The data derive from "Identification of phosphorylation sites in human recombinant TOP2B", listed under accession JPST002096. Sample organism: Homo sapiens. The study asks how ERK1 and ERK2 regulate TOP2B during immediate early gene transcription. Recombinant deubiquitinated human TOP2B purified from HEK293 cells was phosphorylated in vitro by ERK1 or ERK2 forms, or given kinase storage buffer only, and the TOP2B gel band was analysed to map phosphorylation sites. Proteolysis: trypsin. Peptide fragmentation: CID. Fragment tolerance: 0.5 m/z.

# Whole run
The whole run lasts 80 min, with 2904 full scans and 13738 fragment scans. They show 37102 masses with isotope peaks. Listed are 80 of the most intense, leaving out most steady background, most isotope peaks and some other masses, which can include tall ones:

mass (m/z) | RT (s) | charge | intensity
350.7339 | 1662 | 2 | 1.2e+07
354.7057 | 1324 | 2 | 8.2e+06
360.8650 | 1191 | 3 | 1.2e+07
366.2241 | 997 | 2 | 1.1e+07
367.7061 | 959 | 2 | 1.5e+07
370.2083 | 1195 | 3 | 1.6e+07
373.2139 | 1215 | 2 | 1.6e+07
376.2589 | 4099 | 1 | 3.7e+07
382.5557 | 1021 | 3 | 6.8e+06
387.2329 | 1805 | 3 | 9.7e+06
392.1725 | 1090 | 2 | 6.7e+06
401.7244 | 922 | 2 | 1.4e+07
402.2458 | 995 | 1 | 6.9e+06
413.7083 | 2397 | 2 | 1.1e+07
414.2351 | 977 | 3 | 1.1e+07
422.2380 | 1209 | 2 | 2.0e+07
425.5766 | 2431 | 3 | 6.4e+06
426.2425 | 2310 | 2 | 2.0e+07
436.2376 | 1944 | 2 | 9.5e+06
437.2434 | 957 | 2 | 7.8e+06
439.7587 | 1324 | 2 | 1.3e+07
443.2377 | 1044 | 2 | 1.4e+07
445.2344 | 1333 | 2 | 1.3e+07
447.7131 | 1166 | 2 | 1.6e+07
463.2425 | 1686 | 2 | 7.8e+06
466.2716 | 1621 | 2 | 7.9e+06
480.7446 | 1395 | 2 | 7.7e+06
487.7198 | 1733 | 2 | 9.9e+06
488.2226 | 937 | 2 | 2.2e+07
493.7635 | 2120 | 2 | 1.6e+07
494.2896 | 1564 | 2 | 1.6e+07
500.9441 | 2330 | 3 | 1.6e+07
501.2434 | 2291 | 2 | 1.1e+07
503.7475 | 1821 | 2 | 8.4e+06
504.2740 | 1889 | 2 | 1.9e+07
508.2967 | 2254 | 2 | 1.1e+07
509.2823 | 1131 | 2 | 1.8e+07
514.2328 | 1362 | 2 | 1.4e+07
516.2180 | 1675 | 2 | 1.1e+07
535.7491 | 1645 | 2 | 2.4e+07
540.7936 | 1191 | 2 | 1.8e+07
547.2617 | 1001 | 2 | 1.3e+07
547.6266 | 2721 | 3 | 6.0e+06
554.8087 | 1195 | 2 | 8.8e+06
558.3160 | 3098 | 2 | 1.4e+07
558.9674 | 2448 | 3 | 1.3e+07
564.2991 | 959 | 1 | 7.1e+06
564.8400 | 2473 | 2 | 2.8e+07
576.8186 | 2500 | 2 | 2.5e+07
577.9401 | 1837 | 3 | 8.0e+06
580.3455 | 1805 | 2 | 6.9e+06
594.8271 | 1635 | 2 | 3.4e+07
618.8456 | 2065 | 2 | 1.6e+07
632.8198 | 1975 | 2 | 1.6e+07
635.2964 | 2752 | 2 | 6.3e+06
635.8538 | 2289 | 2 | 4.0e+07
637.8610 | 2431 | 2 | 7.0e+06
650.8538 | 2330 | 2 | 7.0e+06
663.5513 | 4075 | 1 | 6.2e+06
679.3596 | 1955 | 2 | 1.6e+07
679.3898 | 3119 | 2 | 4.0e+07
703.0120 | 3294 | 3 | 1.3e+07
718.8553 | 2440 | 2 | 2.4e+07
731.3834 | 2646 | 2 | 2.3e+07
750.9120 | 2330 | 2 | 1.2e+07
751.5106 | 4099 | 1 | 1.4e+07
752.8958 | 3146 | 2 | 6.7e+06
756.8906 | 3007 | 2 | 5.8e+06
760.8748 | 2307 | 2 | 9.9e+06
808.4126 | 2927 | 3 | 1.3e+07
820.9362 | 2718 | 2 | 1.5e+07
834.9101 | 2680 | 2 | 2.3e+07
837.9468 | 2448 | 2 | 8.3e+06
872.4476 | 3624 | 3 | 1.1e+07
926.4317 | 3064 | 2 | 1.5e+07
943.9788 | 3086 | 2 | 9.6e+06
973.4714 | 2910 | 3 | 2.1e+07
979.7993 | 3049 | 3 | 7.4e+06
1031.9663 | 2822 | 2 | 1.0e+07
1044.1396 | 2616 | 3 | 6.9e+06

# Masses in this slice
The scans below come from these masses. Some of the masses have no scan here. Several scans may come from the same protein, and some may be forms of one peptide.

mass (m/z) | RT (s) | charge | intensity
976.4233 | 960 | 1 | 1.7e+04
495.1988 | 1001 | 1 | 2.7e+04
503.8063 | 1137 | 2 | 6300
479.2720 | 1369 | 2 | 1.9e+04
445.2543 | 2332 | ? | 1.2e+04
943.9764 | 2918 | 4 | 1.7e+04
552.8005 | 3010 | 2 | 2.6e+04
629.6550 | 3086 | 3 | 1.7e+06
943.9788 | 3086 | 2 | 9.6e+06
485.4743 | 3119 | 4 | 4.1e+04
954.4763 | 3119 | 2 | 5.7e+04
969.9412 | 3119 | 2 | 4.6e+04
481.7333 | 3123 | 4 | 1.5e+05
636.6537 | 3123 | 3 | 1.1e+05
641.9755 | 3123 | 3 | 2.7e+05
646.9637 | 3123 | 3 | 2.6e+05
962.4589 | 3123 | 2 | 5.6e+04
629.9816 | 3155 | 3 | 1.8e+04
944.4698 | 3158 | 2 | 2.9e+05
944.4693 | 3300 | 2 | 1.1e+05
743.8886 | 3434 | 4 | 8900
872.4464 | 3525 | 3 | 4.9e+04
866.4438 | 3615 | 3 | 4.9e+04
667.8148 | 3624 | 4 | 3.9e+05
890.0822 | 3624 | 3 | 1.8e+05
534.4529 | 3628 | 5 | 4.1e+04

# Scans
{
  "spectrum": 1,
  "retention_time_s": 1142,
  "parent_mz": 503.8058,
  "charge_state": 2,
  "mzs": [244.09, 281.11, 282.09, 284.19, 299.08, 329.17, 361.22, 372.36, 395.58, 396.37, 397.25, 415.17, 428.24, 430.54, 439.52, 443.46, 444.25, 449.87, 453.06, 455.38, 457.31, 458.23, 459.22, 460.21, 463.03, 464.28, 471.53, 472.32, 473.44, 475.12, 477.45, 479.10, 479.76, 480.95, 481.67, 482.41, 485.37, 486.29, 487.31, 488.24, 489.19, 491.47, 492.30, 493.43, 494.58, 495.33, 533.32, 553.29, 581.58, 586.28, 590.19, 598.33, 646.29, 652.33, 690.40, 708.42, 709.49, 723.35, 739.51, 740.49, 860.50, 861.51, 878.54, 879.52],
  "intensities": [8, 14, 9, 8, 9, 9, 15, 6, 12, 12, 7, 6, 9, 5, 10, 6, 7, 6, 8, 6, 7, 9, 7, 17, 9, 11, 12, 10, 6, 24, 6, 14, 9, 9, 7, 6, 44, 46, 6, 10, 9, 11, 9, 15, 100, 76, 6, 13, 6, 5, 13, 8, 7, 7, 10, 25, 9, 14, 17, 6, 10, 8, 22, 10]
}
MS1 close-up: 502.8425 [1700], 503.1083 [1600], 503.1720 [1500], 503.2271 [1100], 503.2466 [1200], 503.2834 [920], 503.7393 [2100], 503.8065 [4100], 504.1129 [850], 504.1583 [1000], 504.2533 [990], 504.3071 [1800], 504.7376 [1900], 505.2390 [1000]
Peak annotations: 284.19 (y(2)), 708.42 (y(6)), 878.54 (y(8)), 299.08 (b(3)), 723.35 (b(7)), 860.50 (b(8)), 690.40 (y(6)-H2O), 477.45 (b(5)-H2O), 494.58 (precursor-H2O^2+), 709.49 (y(6) M+1), 879.52 (y(8) M+1)
Call: KGIPVVEHK (highly likely, 95%)
From: DNA topoisomerase 2-beta (TOP2B, Q02880) (or a close relative)

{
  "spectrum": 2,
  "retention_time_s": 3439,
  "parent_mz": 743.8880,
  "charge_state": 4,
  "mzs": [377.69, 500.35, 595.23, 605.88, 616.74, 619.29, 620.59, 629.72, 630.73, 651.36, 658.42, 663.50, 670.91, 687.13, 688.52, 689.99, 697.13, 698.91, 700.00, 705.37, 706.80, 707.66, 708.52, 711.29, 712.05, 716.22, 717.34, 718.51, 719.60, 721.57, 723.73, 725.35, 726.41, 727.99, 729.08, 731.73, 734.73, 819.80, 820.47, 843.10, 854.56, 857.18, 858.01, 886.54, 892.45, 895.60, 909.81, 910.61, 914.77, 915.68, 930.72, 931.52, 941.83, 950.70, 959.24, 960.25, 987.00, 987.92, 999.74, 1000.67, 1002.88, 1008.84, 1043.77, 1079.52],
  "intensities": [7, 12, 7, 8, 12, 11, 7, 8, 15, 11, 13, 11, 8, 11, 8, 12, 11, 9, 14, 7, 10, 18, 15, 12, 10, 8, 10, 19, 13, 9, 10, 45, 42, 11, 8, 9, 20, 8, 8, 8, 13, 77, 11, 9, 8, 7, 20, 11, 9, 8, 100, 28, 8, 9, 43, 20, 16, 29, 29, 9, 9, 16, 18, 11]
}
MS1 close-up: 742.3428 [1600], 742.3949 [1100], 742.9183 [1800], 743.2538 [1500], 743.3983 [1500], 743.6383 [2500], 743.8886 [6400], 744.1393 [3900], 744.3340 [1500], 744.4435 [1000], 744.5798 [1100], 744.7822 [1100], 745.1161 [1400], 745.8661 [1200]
Peak annotations: 857.18 (y(15)^2+), 930.72 (y(16)^2+), 987.00 (y(17)^2+), 1043.77 (y(18)^2+), 619.29 (b(5)), 718.51 (b(6)), 999.74 (b(9)), 500.35 (b(9)^2+), 886.54 (b(8) or b(16)^2+), 1000.67 (b(9) M+1)
Call: VEKVYVPALIFGQLLTSSNYDDDEKK as its M+1 isotope (highly likely, 85%); else other (less likely, 15%)
From: DNA topoisomerase 2-beta (TOP2B, Q02880)

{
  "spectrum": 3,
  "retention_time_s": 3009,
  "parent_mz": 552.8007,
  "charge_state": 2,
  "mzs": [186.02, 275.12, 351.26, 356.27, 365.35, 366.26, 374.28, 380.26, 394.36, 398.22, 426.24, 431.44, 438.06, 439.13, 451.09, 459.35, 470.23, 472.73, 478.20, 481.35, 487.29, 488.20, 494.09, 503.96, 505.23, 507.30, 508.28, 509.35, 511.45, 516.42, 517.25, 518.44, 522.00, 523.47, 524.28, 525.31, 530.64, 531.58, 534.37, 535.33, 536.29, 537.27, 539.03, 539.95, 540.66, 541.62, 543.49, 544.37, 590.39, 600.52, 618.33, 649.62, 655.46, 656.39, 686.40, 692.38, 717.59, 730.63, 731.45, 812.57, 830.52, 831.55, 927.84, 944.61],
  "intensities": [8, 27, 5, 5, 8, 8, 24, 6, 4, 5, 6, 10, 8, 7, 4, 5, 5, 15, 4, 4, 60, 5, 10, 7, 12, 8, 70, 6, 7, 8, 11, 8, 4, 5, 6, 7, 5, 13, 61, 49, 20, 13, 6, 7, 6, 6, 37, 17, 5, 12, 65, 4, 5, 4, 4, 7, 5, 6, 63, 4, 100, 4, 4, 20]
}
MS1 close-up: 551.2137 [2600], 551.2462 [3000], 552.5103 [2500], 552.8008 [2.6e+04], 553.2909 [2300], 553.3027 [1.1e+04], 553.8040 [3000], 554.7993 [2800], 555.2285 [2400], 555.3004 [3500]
Peak annotations: 275.12 (y(3)), 374.28 (y(4)), 487.29 (y(5)), 600.52 (y(6)), 505.23 (b(4)), 618.33 (b(5)), 731.45 (b(6)), 830.52 (b(7)), 944.61 (b(8)), 356.27 (y(4)-H2O), 812.57 (b(7)-H2O), 590.39 (a(5)), 543.49 (precursor-H2O^2+), 488.20 (y(5) M+1), 831.55 (b(7) M+1)
Call: IFDEILVNAA (almost certain, 99%)
From: DNA topoisomerase 2-beta (TOP2B, Q02880) (or a close relative)

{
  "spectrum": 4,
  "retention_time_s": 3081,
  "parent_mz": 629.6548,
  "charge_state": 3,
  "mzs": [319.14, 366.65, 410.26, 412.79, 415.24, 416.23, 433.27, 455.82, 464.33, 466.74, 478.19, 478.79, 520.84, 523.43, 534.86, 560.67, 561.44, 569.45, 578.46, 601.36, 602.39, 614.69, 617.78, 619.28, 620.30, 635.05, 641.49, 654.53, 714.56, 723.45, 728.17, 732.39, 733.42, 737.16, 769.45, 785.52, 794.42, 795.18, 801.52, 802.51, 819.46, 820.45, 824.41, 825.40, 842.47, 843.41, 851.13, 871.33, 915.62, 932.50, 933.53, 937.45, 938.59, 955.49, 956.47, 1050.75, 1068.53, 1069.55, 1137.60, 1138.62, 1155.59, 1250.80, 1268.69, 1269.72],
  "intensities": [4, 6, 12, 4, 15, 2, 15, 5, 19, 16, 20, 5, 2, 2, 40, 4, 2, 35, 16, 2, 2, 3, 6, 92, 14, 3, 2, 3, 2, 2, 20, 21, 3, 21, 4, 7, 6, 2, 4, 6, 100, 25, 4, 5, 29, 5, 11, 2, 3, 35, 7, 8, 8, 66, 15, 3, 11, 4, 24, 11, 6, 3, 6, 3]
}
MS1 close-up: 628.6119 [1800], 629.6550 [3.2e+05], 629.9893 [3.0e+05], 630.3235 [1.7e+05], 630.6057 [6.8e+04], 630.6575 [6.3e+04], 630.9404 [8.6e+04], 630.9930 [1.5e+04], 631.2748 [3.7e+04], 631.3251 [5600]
Peak annotations: 319.14 (y(3)), 433.27 (y(4)), 619.28 (y(5)), 732.39 (y(6)), 819.46 (y(7)), 410.26 (y(7)^2+), 932.50 (y(8)), 466.74 (y(8)^2+), 523.43 (y(9)^2+), 737.16 (y(13)^2+), 794.42 (y(14)^2+), 851.13 (y(15)^2+), 415.24 (b(4)), 955.49 (b(9)), 478.19 (b(9)^2+), 1068.53 (b(10)), 534.86 (b(10)^2+), 1155.59 (b(11)), 578.46 (b(11)^2+), 1268.69 (b(12)), 635.05 (b(12)^2+), 601.36 (y(5)-H2O), 824.41 (b(8)-H2O), 825.40 (b(8)-NH3), 412.79 (b(8)-H2O^2+), 937.45 (b(9)-H2O), 1137.60 (b(11)-H2O), 569.45 (b(11)-H2O^2+), 728.17 (b(13)^2+ or y(13)-H2O^2+), 842.47 (b(8) or b(15)^2+), 620.30 (y(5) M+1), 733.42 (y(6) M+1), 820.45 (y(7) M+1), 933.53 (y(8) M+1), 956.47 (b(9) M+1), 1069.55 (b(10) M+1), 1138.62 (b(11)-H2O M+1), 1269.72 (b(12) M+1)
Call: VSIDPESNIISIWNN[Deamidated]GK (highly likely, 90%); else VSIDPESNIISIWN[Deamidated]NGK (less likely, 5%)
From: DNA topoisomerase 2-beta (TOP2B, Q02880)

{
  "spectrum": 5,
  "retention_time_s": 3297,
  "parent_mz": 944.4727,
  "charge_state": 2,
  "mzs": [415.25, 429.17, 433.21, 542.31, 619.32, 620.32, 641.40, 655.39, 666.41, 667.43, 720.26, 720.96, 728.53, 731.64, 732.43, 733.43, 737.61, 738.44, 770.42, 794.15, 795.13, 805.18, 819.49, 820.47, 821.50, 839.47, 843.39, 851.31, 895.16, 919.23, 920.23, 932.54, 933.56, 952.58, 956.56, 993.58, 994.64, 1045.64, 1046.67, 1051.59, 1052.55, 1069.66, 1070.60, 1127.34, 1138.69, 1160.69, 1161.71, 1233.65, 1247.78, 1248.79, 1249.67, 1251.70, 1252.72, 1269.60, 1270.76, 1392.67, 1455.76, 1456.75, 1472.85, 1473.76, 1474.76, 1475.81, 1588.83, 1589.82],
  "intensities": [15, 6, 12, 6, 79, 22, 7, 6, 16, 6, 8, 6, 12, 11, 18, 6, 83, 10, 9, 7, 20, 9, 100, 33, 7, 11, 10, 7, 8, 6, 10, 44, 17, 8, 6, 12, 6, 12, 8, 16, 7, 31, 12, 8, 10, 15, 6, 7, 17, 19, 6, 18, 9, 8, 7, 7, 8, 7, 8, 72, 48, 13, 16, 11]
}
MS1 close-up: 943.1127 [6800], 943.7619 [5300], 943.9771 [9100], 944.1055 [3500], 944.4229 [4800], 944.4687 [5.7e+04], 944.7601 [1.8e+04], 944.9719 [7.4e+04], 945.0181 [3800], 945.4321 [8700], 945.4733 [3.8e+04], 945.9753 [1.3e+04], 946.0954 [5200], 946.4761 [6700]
Relative to scan 4, the neutral mass is about 0.99 Da heavier. Recurring here: that scan's b(4), y(4), y(5), y(6), y(7), y(8) and y(13)^2+.
Peak annotations: 433.21 (y(4)), 619.32 (y(5)), 732.43 (y(6)), 819.49 (y(7)), 932.54 (y(8)), 1045.64 (y(9)), 1160.69 (y(10)), 1247.78 (y(11)), 1473.76 (y(13)), 737.61 (y(13)^2+), 1588.83 (y(14)), 795.13 (y(14)^2+), 895.16 (y(16)^2+), 415.25 (b(4)), 641.40 (b(6)), 843.39 (b(8)), 956.56 (b(9)), 1069.66 (b(10)), 1269.60 (b(12)), 1051.59 (b(10)-H2O), 1138.69 (b(11)-H2O), 1251.70 (b(12)-H2O), 728.53 (b(7) or y(13)-H2O^2+), 620.32 (y(5) M+1), 733.43 (y(6) M+1), 820.47 (y(7) M+1), 933.56 (y(8) M+1), 1046.67 (y(9) M+1), 1070.60 (b(10) M+1), 1161.71 (y(10) M+1), 1270.76 (b(12) M+1), 1474.76 (y(13) M+1), 1589.82 (y(14) M+1)
Call: VSIDPESN[Deamidated]IISIWNN[Deamidated]GK (more likely than not, 80%); else VSIDPESN[Deamidated]IISIWN[Deamidated]NGK (less likely, 15%)
From: DNA topoisomerase 2-beta (TOP2B, Q02880)

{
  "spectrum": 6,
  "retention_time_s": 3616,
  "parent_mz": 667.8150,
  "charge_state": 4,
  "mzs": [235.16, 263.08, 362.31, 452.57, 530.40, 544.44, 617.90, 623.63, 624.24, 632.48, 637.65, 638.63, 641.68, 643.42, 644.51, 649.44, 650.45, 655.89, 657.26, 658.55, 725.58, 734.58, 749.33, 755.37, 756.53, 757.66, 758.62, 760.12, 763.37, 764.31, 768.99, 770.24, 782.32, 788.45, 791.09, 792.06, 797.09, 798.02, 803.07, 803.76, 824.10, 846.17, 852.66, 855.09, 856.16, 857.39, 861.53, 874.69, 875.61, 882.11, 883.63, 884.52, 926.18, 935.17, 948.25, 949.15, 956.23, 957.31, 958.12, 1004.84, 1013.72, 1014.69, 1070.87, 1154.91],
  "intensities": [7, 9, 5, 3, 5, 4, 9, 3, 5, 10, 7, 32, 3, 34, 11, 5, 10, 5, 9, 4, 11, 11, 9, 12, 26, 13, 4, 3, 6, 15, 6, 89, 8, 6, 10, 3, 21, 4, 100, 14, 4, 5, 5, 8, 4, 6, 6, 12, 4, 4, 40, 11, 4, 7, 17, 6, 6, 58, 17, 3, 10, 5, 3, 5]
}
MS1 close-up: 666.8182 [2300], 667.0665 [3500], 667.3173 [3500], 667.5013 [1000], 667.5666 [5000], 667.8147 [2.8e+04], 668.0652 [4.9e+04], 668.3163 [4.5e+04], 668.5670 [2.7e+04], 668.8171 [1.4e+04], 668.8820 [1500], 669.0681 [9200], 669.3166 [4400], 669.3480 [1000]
Peak annotations: 734.58 (y(12)^2+), 791.09 (y(13)^2+), 855.09 (y(14)^2+), 883.63 (y(15)^2+), 957.31 (y(16)^2+), 638.63 (y(16)^3+), 1013.72 (y(17)^2+), 803.07 (y(21)^3+), 263.08 (b(2)), 362.31 (b(3)), 530.40 (b(5)), 643.42 (b(6)), 756.53 (b(7)), 852.66 (b(16)^2+), 725.58 (y(12)-H2O^2+), 235.16 (a(2)), 948.25 (y(7)-NH3 or y(16)-H2O^2+), 644.51 (b(6) M+1), 757.66 (b(7) M+1)
Call: VYVPALIFGQLLTSSNYDDDEKK plus an iron(III) ion in place of three protons (+52.911 Da), site not determined (highly likely, 90%)
From: DNA topoisomerase 2-beta (TOP2B, Q02880)

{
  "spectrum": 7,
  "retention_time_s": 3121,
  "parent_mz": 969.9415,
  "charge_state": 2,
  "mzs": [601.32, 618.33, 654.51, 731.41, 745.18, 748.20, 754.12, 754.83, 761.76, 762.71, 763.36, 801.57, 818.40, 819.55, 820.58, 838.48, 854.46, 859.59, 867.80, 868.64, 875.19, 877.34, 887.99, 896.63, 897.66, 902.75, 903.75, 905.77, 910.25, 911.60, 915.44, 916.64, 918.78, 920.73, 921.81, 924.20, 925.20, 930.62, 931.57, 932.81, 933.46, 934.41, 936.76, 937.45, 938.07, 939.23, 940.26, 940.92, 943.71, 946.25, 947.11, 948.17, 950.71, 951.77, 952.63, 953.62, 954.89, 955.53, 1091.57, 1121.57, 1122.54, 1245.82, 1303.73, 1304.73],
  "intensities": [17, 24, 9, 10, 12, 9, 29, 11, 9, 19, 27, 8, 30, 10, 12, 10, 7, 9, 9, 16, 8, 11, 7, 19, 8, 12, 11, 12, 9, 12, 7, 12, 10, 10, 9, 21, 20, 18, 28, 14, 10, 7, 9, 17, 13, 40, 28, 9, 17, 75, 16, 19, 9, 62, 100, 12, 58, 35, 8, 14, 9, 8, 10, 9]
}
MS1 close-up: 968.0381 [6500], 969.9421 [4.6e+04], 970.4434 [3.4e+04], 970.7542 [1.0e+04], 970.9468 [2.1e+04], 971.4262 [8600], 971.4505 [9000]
Peak annotations: 618.33 (y(5)), 731.41 (y(6)), 818.40 (y(7)), 931.57 (y(8)), 1245.82 (y(11)), 820.58 (y(14)^2+), 1121.57 (b(10)), 601.32 (y(5)-NH3), 763.36 (b(7)-H2O), 819.55 (y(7) M+1), 1122.54 (b(10) M+1)
Call: VSIDPESNIISIWNNGK with an iron(III) ion in place of three protons (+52.911 Da) (unlocalised) (highly likely, 90%)
From: DNA topoisomerase 2-beta (TOP2B, Q02880)

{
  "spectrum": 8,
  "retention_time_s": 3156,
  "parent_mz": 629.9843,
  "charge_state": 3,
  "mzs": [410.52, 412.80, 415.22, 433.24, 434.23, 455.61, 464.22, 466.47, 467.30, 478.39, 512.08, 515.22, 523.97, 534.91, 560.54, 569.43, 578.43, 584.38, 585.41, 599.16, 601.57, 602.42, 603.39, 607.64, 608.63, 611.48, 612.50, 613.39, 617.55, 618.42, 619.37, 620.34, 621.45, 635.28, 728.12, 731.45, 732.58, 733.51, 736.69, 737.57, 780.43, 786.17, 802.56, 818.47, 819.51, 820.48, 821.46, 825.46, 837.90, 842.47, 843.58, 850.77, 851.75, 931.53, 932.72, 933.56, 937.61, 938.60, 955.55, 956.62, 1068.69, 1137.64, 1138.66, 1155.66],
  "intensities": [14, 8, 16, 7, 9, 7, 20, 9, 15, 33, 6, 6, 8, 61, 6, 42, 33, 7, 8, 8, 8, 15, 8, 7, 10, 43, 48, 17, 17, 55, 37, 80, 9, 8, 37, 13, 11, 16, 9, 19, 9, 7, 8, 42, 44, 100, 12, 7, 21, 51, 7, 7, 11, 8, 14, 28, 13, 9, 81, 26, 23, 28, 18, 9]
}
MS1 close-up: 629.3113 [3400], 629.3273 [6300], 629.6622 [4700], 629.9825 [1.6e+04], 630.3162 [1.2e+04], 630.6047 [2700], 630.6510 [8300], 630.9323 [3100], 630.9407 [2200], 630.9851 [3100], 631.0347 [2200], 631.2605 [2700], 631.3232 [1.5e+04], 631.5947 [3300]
Against scan 4, the neutral mass is about 0.99 Da heavier. Shared peaks include scan 4's b(4), b(9), b(9)^2+, b(10), b(10)^2+, b(11), b(11)^2+ and y(13)^2+.
Peak annotations: 434.23 (y(4)), 620.34 (y(5)), 733.51 (y(6)), 820.48 (y(7)), 933.56 (y(8)), 467.30 (y(8)^2+), 523.97 (y(9)^2+), 737.57 (y(13)^2+), 851.75 (y(15)^2+), 415.22 (b(4)), 842.47 (b(8)), 955.55 (b(9)), 478.39 (b(9)^2+), 1068.69 (b(10)), 534.91 (b(10)^2+), 1155.66 (b(11)), 578.43 (b(11)^2+), 728.12 (b(13)^2+), 802.56 (y(7)-H2O), 825.46 (b(8)-NH3), 412.80 (b(8)-H2O^2+), 1137.64 (b(11)-H2O), 569.43 (b(11)-H2O^2+), 621.45 (y(5) M+1), 821.46 (y(7) M+1), 843.58 (b(8) M+1), 956.62 (b(9) M+1), 1138.66 (b(11)-H2O M+1)
Call: VSIDPESNIISIWN[Deamidated]N[Deamidated]GK (highly likely, 95%)
From: DNA topoisomerase 2-beta (TOP2B, Q02880)

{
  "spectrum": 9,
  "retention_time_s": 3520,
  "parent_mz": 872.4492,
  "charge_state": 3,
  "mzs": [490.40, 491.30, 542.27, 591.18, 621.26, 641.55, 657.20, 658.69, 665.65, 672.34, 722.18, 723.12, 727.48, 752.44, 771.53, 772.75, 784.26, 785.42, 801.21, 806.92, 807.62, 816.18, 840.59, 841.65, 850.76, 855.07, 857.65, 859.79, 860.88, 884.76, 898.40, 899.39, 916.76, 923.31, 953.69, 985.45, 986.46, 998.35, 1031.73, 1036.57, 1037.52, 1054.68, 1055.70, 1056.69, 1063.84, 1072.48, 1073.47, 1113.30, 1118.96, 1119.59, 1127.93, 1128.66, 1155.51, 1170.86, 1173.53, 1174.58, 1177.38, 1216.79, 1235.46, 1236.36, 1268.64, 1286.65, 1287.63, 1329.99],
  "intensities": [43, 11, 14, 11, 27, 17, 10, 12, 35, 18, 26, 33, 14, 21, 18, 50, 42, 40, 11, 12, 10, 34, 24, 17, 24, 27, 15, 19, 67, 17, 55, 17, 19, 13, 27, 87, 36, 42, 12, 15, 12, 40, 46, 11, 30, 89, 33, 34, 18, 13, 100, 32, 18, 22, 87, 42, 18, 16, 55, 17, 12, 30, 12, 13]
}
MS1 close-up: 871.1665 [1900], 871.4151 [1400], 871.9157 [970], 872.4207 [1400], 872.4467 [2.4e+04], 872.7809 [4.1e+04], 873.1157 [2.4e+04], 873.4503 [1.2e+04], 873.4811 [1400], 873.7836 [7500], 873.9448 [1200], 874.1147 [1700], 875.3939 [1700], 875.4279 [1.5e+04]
Peak annotations: 621.26 (y(5)), 784.26 (y(6)), 898.40 (y(7)), 985.45 (y(8)), 1072.48 (y(9)), 1173.53 (y(10)), 1286.65 (y(11)), 923.31 (y(16)^2+), 1063.84 (y(19)^2+), 490.40 (b(4)), 771.53 (b(7)), 884.76 (b(8)), 1031.73 (b(9)), 1216.79 (b(11)), 1329.99 (b(12)), 665.65 (b(12)^2+), 722.18 (b(13)^2+), 772.75 (b(14)^2+), 816.18 (b(15)^2+), 859.79 (b(16)^2+), 916.76 (b(17)^2+), 998.35 (b(18)^2+), 1055.70 (b(19)^2+), 1170.86 (b(21)^2+), 1235.46 (b(22)^2+), 1155.51 (y(10)-H2O), 1268.64 (y(11)-H2O), 857.65 (y(15)-H2O^2+), 850.76 (b(16)-H2O^2+), 1113.30 (y(20)^2+ or b(20)^2+), 491.30 (b(4) M+1), 899.39 (y(7) M+1), 986.46 (y(8) M+1), 1073.47 (y(9) M+1), 1174.58 (y(10) M+1), 1287.63 (y(11) M+1)
Call: KVYVPALIFGQLLTSSNYDDDEK (almost certain, 99%)
From: DNA topoisomerase 2-beta (TOP2B, Q02880)

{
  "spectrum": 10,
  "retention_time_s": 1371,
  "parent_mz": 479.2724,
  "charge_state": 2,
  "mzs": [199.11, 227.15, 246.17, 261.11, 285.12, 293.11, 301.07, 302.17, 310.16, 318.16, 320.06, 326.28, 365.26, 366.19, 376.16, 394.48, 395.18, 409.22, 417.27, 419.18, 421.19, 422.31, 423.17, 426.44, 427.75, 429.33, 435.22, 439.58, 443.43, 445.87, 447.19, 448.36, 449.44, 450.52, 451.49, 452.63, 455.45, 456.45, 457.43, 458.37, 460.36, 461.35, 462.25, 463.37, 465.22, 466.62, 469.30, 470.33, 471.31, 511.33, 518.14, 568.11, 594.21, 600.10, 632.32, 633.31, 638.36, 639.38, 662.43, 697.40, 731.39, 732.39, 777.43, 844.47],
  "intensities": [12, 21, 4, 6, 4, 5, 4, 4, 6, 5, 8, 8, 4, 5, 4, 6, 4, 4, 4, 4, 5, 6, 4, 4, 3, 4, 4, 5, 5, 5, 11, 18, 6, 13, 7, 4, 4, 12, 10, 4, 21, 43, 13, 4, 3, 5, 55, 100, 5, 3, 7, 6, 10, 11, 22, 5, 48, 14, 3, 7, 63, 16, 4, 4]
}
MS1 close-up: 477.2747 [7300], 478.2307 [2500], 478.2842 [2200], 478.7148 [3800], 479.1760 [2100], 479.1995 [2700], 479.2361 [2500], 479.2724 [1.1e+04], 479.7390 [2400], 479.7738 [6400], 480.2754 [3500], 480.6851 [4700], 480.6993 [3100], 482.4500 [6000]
Peak annotations: 261.11 (y(2)), 376.16 (y(3)), 447.19 (y(4)), 632.32 (y(6)), 731.39 (y(7)), 844.47 (y(8)), 227.15 (b(2)), 326.28 (b(3)), 511.33 (b(5)), 697.40 (b(7)), 422.31 (b(4)-H2O), 199.11 (a(2)), 470.33 (precursor-H2O^2+), 633.31 (y(6) M+1), 732.39 (y(7) M+1)
Call: ILVNAADNK (almost certain, 99%)
From: DNA topoisomerase 2-beta (TOP2B, Q02880) (or a close relative)

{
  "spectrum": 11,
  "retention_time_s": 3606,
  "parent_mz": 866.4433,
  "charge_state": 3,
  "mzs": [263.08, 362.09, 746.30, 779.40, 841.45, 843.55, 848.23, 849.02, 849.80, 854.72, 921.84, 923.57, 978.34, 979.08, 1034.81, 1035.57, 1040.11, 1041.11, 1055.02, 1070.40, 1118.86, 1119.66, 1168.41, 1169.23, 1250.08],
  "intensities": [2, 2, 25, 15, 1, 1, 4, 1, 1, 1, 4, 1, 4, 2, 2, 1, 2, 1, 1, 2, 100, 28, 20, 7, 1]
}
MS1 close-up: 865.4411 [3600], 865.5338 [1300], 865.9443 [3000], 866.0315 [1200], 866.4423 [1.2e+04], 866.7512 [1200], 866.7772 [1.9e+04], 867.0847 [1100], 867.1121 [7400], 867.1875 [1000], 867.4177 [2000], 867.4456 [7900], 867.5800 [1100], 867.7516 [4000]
Peak annotations: 848.23 (y(15)^2+), 921.84 (y(16)^2+), 978.34 (y(17)^2+), 1034.81 (y(18)^2+), 1118.86 (y(20)^2+), 1168.41 (y(21)^2+), 779.40 (y(21)^3+), 263.08 (b(2)), 362.09 (b(3)), 1040.11 (b(19)^2+), 746.30 (y(20)^3+ or y(13)-H2O^2+)
Call: VYVPALIFGQLLT[Dehydrated]SSNYDDDEKK (less likely, 10%); else VYVPALIFGQLLTSS[Dehydrated]NYDDDEKK (less likely, 5%); else VYVPALIFGQLLTS[Dehydrated]SNYDDDEKK (less likely, 5%); else VYVPALIFGQLLTSSNYD[Dehydrated]DDEKK (less likely, 5%); else other (more likely than not, 75%)
From: DNA topoisomerase 2-beta (TOP2B, Q02880), if the peptide is right

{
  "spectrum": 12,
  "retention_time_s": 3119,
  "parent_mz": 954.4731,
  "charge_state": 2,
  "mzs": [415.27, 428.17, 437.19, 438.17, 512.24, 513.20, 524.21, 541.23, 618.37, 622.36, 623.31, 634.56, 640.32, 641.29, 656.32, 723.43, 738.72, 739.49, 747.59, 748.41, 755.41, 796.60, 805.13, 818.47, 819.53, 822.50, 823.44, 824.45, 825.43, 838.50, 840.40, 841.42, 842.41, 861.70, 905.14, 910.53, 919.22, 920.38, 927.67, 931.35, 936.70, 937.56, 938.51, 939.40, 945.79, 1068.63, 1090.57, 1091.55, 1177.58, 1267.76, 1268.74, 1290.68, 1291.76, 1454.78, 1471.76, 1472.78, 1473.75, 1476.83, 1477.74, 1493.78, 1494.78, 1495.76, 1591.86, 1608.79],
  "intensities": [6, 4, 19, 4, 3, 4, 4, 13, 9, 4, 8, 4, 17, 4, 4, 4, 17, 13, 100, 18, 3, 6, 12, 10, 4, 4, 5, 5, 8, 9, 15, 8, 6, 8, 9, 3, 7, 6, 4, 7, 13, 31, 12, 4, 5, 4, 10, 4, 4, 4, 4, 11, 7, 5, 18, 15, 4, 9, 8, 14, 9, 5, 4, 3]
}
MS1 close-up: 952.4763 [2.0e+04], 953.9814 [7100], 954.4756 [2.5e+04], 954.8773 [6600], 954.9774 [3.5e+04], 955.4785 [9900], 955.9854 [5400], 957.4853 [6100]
Peak annotations: none made
Call: no peptide assigned

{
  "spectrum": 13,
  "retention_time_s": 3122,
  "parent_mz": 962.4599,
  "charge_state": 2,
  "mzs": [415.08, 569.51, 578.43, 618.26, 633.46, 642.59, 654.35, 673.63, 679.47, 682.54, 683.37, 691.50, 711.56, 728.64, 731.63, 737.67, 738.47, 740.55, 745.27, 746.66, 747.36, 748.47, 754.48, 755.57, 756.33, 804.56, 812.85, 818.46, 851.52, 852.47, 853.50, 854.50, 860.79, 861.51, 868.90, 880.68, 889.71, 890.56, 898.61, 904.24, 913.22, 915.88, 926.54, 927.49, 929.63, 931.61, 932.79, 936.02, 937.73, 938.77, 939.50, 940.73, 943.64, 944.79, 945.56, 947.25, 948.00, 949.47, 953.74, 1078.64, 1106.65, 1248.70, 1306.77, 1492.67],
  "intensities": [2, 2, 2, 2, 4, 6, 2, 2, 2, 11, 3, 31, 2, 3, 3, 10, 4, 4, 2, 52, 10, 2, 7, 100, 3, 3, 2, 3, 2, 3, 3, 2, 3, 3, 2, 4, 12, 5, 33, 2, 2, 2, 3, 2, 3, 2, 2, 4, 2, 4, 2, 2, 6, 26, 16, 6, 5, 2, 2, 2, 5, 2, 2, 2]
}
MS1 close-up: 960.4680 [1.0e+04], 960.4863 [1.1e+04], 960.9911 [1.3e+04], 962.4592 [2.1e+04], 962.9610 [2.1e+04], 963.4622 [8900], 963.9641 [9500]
Relative to scan 7, this peptide measures about 14.96 Da lighter. The peaks in common include that scan's y(6), y(7) and y(8). Moved by the same mass: scan 7's b(10) to 1106.65.
Peak annotations: 731.63 (y(6)), 818.46 (y(7)), 931.61 (y(8)), 755.57 (y(13)^2+), 1106.65 (b(10)), 1306.77 (b(12)), 746.66 (y(13)-H2O^2+), 852.47 (a(8)), 953.74 (precursor-H2O^2+)
Call: VSIDPESNIISIWNNGK and a calcium ion in place of two protons (+37.947 Da), position not fixed by the fragments (highly likely, 90%)
From: DNA topoisomerase 2-beta (TOP2B, Q02880)

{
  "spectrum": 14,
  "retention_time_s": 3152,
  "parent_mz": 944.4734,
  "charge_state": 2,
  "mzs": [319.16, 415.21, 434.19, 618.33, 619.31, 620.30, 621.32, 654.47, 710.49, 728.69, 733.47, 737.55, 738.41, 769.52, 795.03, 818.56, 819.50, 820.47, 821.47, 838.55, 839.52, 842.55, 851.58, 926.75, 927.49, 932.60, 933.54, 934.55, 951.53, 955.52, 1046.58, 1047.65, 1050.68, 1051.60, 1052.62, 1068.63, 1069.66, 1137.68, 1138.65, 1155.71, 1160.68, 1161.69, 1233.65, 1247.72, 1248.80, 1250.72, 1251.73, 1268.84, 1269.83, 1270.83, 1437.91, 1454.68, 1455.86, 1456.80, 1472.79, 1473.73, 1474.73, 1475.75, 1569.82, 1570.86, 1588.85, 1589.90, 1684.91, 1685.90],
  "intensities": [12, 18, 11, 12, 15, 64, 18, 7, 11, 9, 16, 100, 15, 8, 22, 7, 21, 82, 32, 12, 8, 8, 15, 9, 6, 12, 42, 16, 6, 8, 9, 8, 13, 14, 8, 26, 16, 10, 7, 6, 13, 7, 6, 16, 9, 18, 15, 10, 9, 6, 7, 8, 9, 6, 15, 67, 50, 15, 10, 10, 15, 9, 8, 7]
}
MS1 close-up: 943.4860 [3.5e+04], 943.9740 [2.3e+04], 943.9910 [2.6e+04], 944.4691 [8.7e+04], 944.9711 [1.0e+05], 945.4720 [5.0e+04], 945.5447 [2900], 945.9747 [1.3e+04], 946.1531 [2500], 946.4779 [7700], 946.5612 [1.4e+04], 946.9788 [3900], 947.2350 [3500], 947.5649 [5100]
Same neutral mass as scan 8, at another charge and at about the same time. The peaks in common include scan 8's b(11), y(4), y(5), y(6), y(7), y(8), y(13)^2+ and y(15)^2+.
Peak annotations: 319.16 (y(3)), 434.19 (y(4)), 620.30 (y(5)), 733.47 (y(6)), 820.47 (y(7)), 933.54 (y(8)), 1046.58 (y(9)), 1160.68 (y(10)), 1247.72 (y(11)), 1473.73 (y(13)), 737.55 (y(13)^2+), 1588.85 (y(14)), 795.03 (y(14)^2+), 851.58 (y(15)^2+), 415.21 (b(4)), 842.55 (b(8)), 955.52 (b(9)), 1068.63 (b(10)), 1155.71 (b(11)), 1268.84 (b(12)), 1454.68 (b(13)), 1569.82 (b(14)), 1684.91 (b(15)), 1455.86 (y(13)-H2O), 1570.86 (y(14)-H2O), 710.49 (b(7)-H2O), 1050.68 (b(10)-H2O), 1051.60 (b(10)-NH3), 1137.68 (b(11)-H2O), 1250.72 (b(12)-H2O), 1437.91 (b(13)-NH3), 927.49 (a(9)), 621.32 (y(5) M+1), 821.47 (y(7) M+1), 934.55 (y(8) M+1), 1047.65 (y(9) M+1), 1052.62 (b(10)-NH3 M+1), 1069.66 (b(10) M+1), 1161.69 (y(10) M+1), 1248.80 (y(11) M+1), 1269.83 (b(12) M+1), 1474.73 (y(13) M+1), 1589.90 (y(14) M+1), 1685.90 (b(15) M+1)
Call: VSIDPESNIISIWN[Deamidated]N[Deamidated]GK (almost certain, 99%)
From: DNA topoisomerase 2-beta (TOP2B, Q02880)

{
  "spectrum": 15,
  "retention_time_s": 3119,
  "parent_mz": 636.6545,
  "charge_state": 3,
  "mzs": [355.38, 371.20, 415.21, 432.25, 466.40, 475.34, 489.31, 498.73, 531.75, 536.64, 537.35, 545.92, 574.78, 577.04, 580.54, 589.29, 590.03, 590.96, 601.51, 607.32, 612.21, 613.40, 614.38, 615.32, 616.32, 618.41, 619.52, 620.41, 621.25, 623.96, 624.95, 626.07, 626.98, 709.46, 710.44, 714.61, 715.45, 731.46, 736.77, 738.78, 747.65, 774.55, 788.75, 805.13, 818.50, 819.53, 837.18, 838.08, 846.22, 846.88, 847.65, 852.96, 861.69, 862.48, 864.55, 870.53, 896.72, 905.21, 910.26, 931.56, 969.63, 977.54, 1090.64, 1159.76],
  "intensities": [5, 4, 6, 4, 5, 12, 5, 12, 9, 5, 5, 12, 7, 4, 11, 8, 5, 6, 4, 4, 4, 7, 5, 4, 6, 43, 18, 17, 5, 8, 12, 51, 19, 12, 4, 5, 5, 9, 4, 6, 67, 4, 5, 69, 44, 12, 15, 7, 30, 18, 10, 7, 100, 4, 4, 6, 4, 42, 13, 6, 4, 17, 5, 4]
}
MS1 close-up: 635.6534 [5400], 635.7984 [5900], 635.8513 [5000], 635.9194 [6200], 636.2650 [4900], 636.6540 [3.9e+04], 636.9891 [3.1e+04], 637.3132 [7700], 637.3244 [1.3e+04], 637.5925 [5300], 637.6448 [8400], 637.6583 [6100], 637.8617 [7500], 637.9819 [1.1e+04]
Compared with scan 13, this peptide measures about 15.96 Da lighter. Recurring here: scan 13's y(6), y(7) and y(8). Shifted by that mass, divided by the ion's charge: that scan's b(10) to 1090.64, y(13)^2+ to 747.65.
Peak annotations: 432.25 (y(4)), 618.41 (y(5)), 731.46 (y(6)), 818.50 (y(7)), 931.56 (y(8)), 466.40 (y(8)^2+), 747.65 (y(13)^2+), 805.13 (y(14)^2+), 861.69 (y(15)^2+), 905.21 (y(16)^2+), 864.55 (b(8)), 977.54 (b(9)), 489.31 (b(9)^2+), 1090.64 (b(10)), 545.92 (b(10)^2+), 589.29 (b(11)^2+), 619.52 (y(5) M+1), 819.53 (y(7) M+1)
Call: VSIDPESNIISIWNNGK with a sodium ion in place of a proton (+21.982 Da) (unlocalised) (highly likely, 90%)
From: DNA topoisomerase 2-beta (TOP2B, Q02880)

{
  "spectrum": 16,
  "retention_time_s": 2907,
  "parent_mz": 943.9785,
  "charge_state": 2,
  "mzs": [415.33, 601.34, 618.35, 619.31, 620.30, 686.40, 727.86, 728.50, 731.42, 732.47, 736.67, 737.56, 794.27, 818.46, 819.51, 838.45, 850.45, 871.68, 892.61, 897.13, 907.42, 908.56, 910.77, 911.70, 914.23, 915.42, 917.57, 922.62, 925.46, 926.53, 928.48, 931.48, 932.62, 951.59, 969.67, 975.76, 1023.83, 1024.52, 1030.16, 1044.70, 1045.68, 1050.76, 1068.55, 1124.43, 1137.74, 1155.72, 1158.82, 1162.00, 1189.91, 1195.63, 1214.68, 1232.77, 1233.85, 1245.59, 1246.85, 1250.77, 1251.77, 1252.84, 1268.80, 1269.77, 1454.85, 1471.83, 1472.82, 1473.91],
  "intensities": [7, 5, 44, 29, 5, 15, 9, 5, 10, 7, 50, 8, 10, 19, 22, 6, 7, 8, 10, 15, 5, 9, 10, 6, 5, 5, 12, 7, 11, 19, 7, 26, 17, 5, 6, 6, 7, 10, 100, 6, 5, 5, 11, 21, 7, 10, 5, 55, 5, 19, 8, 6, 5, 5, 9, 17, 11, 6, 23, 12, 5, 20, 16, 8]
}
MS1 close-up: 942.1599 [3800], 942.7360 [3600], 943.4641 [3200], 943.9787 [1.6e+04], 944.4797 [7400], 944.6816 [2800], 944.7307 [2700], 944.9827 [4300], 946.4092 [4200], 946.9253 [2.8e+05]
The same neutral mass as scan 4, in a different charge state, but 3 min earlier. Recurring here: scan 4's b(4), b(10), b(11), b(12), y(6), y(7), y(8) and y(13)^2+.
Peak annotations: 732.47 (y(6)), 819.51 (y(7)), 932.62 (y(8)), 1246.85 (y(11)), 1472.82 (y(13)), 736.67 (y(13)^2+), 415.33 (b(4)), 728.50 (b(7)), 1068.55 (b(10)), 1155.72 (b(11)), 1268.80 (b(12)), 601.34 (y(5)-H2O), 1050.76 (b(10)-H2O), 1137.74 (b(11)-H2O), 1250.77 (b(12)-H2O), 1269.77 (b(12) M+1), 1473.91 (y(13) M+1)
Call: VSIDPESNIISIWNN[Deamidated]GK (more likely than not, 75%); else VSIDPESNIISIWN[Deamidated]NGK (less likely, 15%)
From: DNA topoisomerase 2-beta (TOP2B, Q02880)

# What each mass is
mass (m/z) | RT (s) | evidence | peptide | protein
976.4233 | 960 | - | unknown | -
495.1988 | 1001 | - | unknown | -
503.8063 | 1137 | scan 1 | KGIPVVEHK | TOP2B (or a close relative)
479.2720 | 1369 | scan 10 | ILVNAADNK | TOP2B (or a close relative)
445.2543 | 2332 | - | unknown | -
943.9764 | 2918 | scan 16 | VSIDPESNIISIWNN[Deamidated]GK (site uncertain) | TOP2B
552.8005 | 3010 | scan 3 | IFDEILVNAA | TOP2B (or a close relative)
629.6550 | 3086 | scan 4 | VSIDPESNIISIWNN[Deamidated]GK (site uncertain) | TOP2B
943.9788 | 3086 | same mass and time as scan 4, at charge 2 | VSIDPESNIISIWNN[Deamidated]GK (site uncertain) | TOP2B
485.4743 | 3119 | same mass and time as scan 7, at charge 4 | VSIDPESNIISIWNNGK, carrying an iron(III) ion in place of three protons (+52.911 Da) at an undetermined site | TOP2B
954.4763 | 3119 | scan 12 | unknown | -
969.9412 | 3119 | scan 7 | VSIDPESNIISIWNNGK plus an iron(III) ion in place of three protons (+52.911 Da), site not determined | TOP2B
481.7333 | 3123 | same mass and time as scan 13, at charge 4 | VSIDPESNIISIWNNGK with a calcium ion in place of two protons (+37.947 Da); the site is not settled | TOP2B
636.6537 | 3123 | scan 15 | VSIDPESNIISIWNNGK and a sodium ion in place of a proton (+21.982 Da), position not fixed by the fragments | TOP2B
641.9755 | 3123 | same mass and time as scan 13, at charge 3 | VSIDPESNIISIWNNGK and a calcium ion in place of two protons (+37.947 Da), position not fixed by the fragments | TOP2B
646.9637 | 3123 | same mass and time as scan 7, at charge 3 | VSIDPESNIISIWNNGK, carrying an iron(III) ion in place of three protons (+52.911 Da) at an undetermined site | TOP2B
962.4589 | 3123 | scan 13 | VSIDPESNIISIWNNGK plus a calcium ion in place of two protons (+37.947 Da), site not determined | TOP2B
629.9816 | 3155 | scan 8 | VSIDPESNIISIWN[Deamidated]N[Deamidated]GK | TOP2B
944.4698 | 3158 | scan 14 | VSIDPESNIISIWN[Deamidated]N[Deamidated]GK | TOP2B
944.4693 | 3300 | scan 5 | VSIDPESN[Deamidated]IISIWNN[Deamidated]GK (site uncertain) | TOP2B
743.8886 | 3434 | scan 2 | VEKVYVPALIFGQLLTSSNYDDDEKK as its M+1 isotope | TOP2B
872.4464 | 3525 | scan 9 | KVYVPALIFGQLLTSSNYDDDEK | TOP2B
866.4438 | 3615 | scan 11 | VYVPALIFGQLLT[Dehydrated]SSNYDDDEKK (only a guess) | TOP2B, if the peptide is right
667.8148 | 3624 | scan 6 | VYVPALIFGQLLTSSNYDDDEKK and an iron(III) ion in place of three protons (+52.911 Da), position not fixed by the fragments | TOP2B
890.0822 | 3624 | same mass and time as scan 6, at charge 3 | VYVPALIFGQLLTSSNYDDDEKK with an iron(III) ion in place of three protons (+52.911 Da); the site is not settled | TOP2B
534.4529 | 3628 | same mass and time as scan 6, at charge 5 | VYVPALIFGQLLTSSNYDDDEKK, carrying an iron(III) ion in place of three protons (+52.911 Da) at an undetermined site | TOP2B

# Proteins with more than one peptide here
- Scans 1, 2, 3, 4, 5, 6, 7, 8, 9, 10, 13, 14, 15 and 16: 7 peptides of DNA topoisomerase 2-beta (TOP2B, Q02880). These scans cover residues 105-117 and 128-178 of its 1626 residues. 3 of the peptides could also come from a close relative. Scan 11 may belong here too.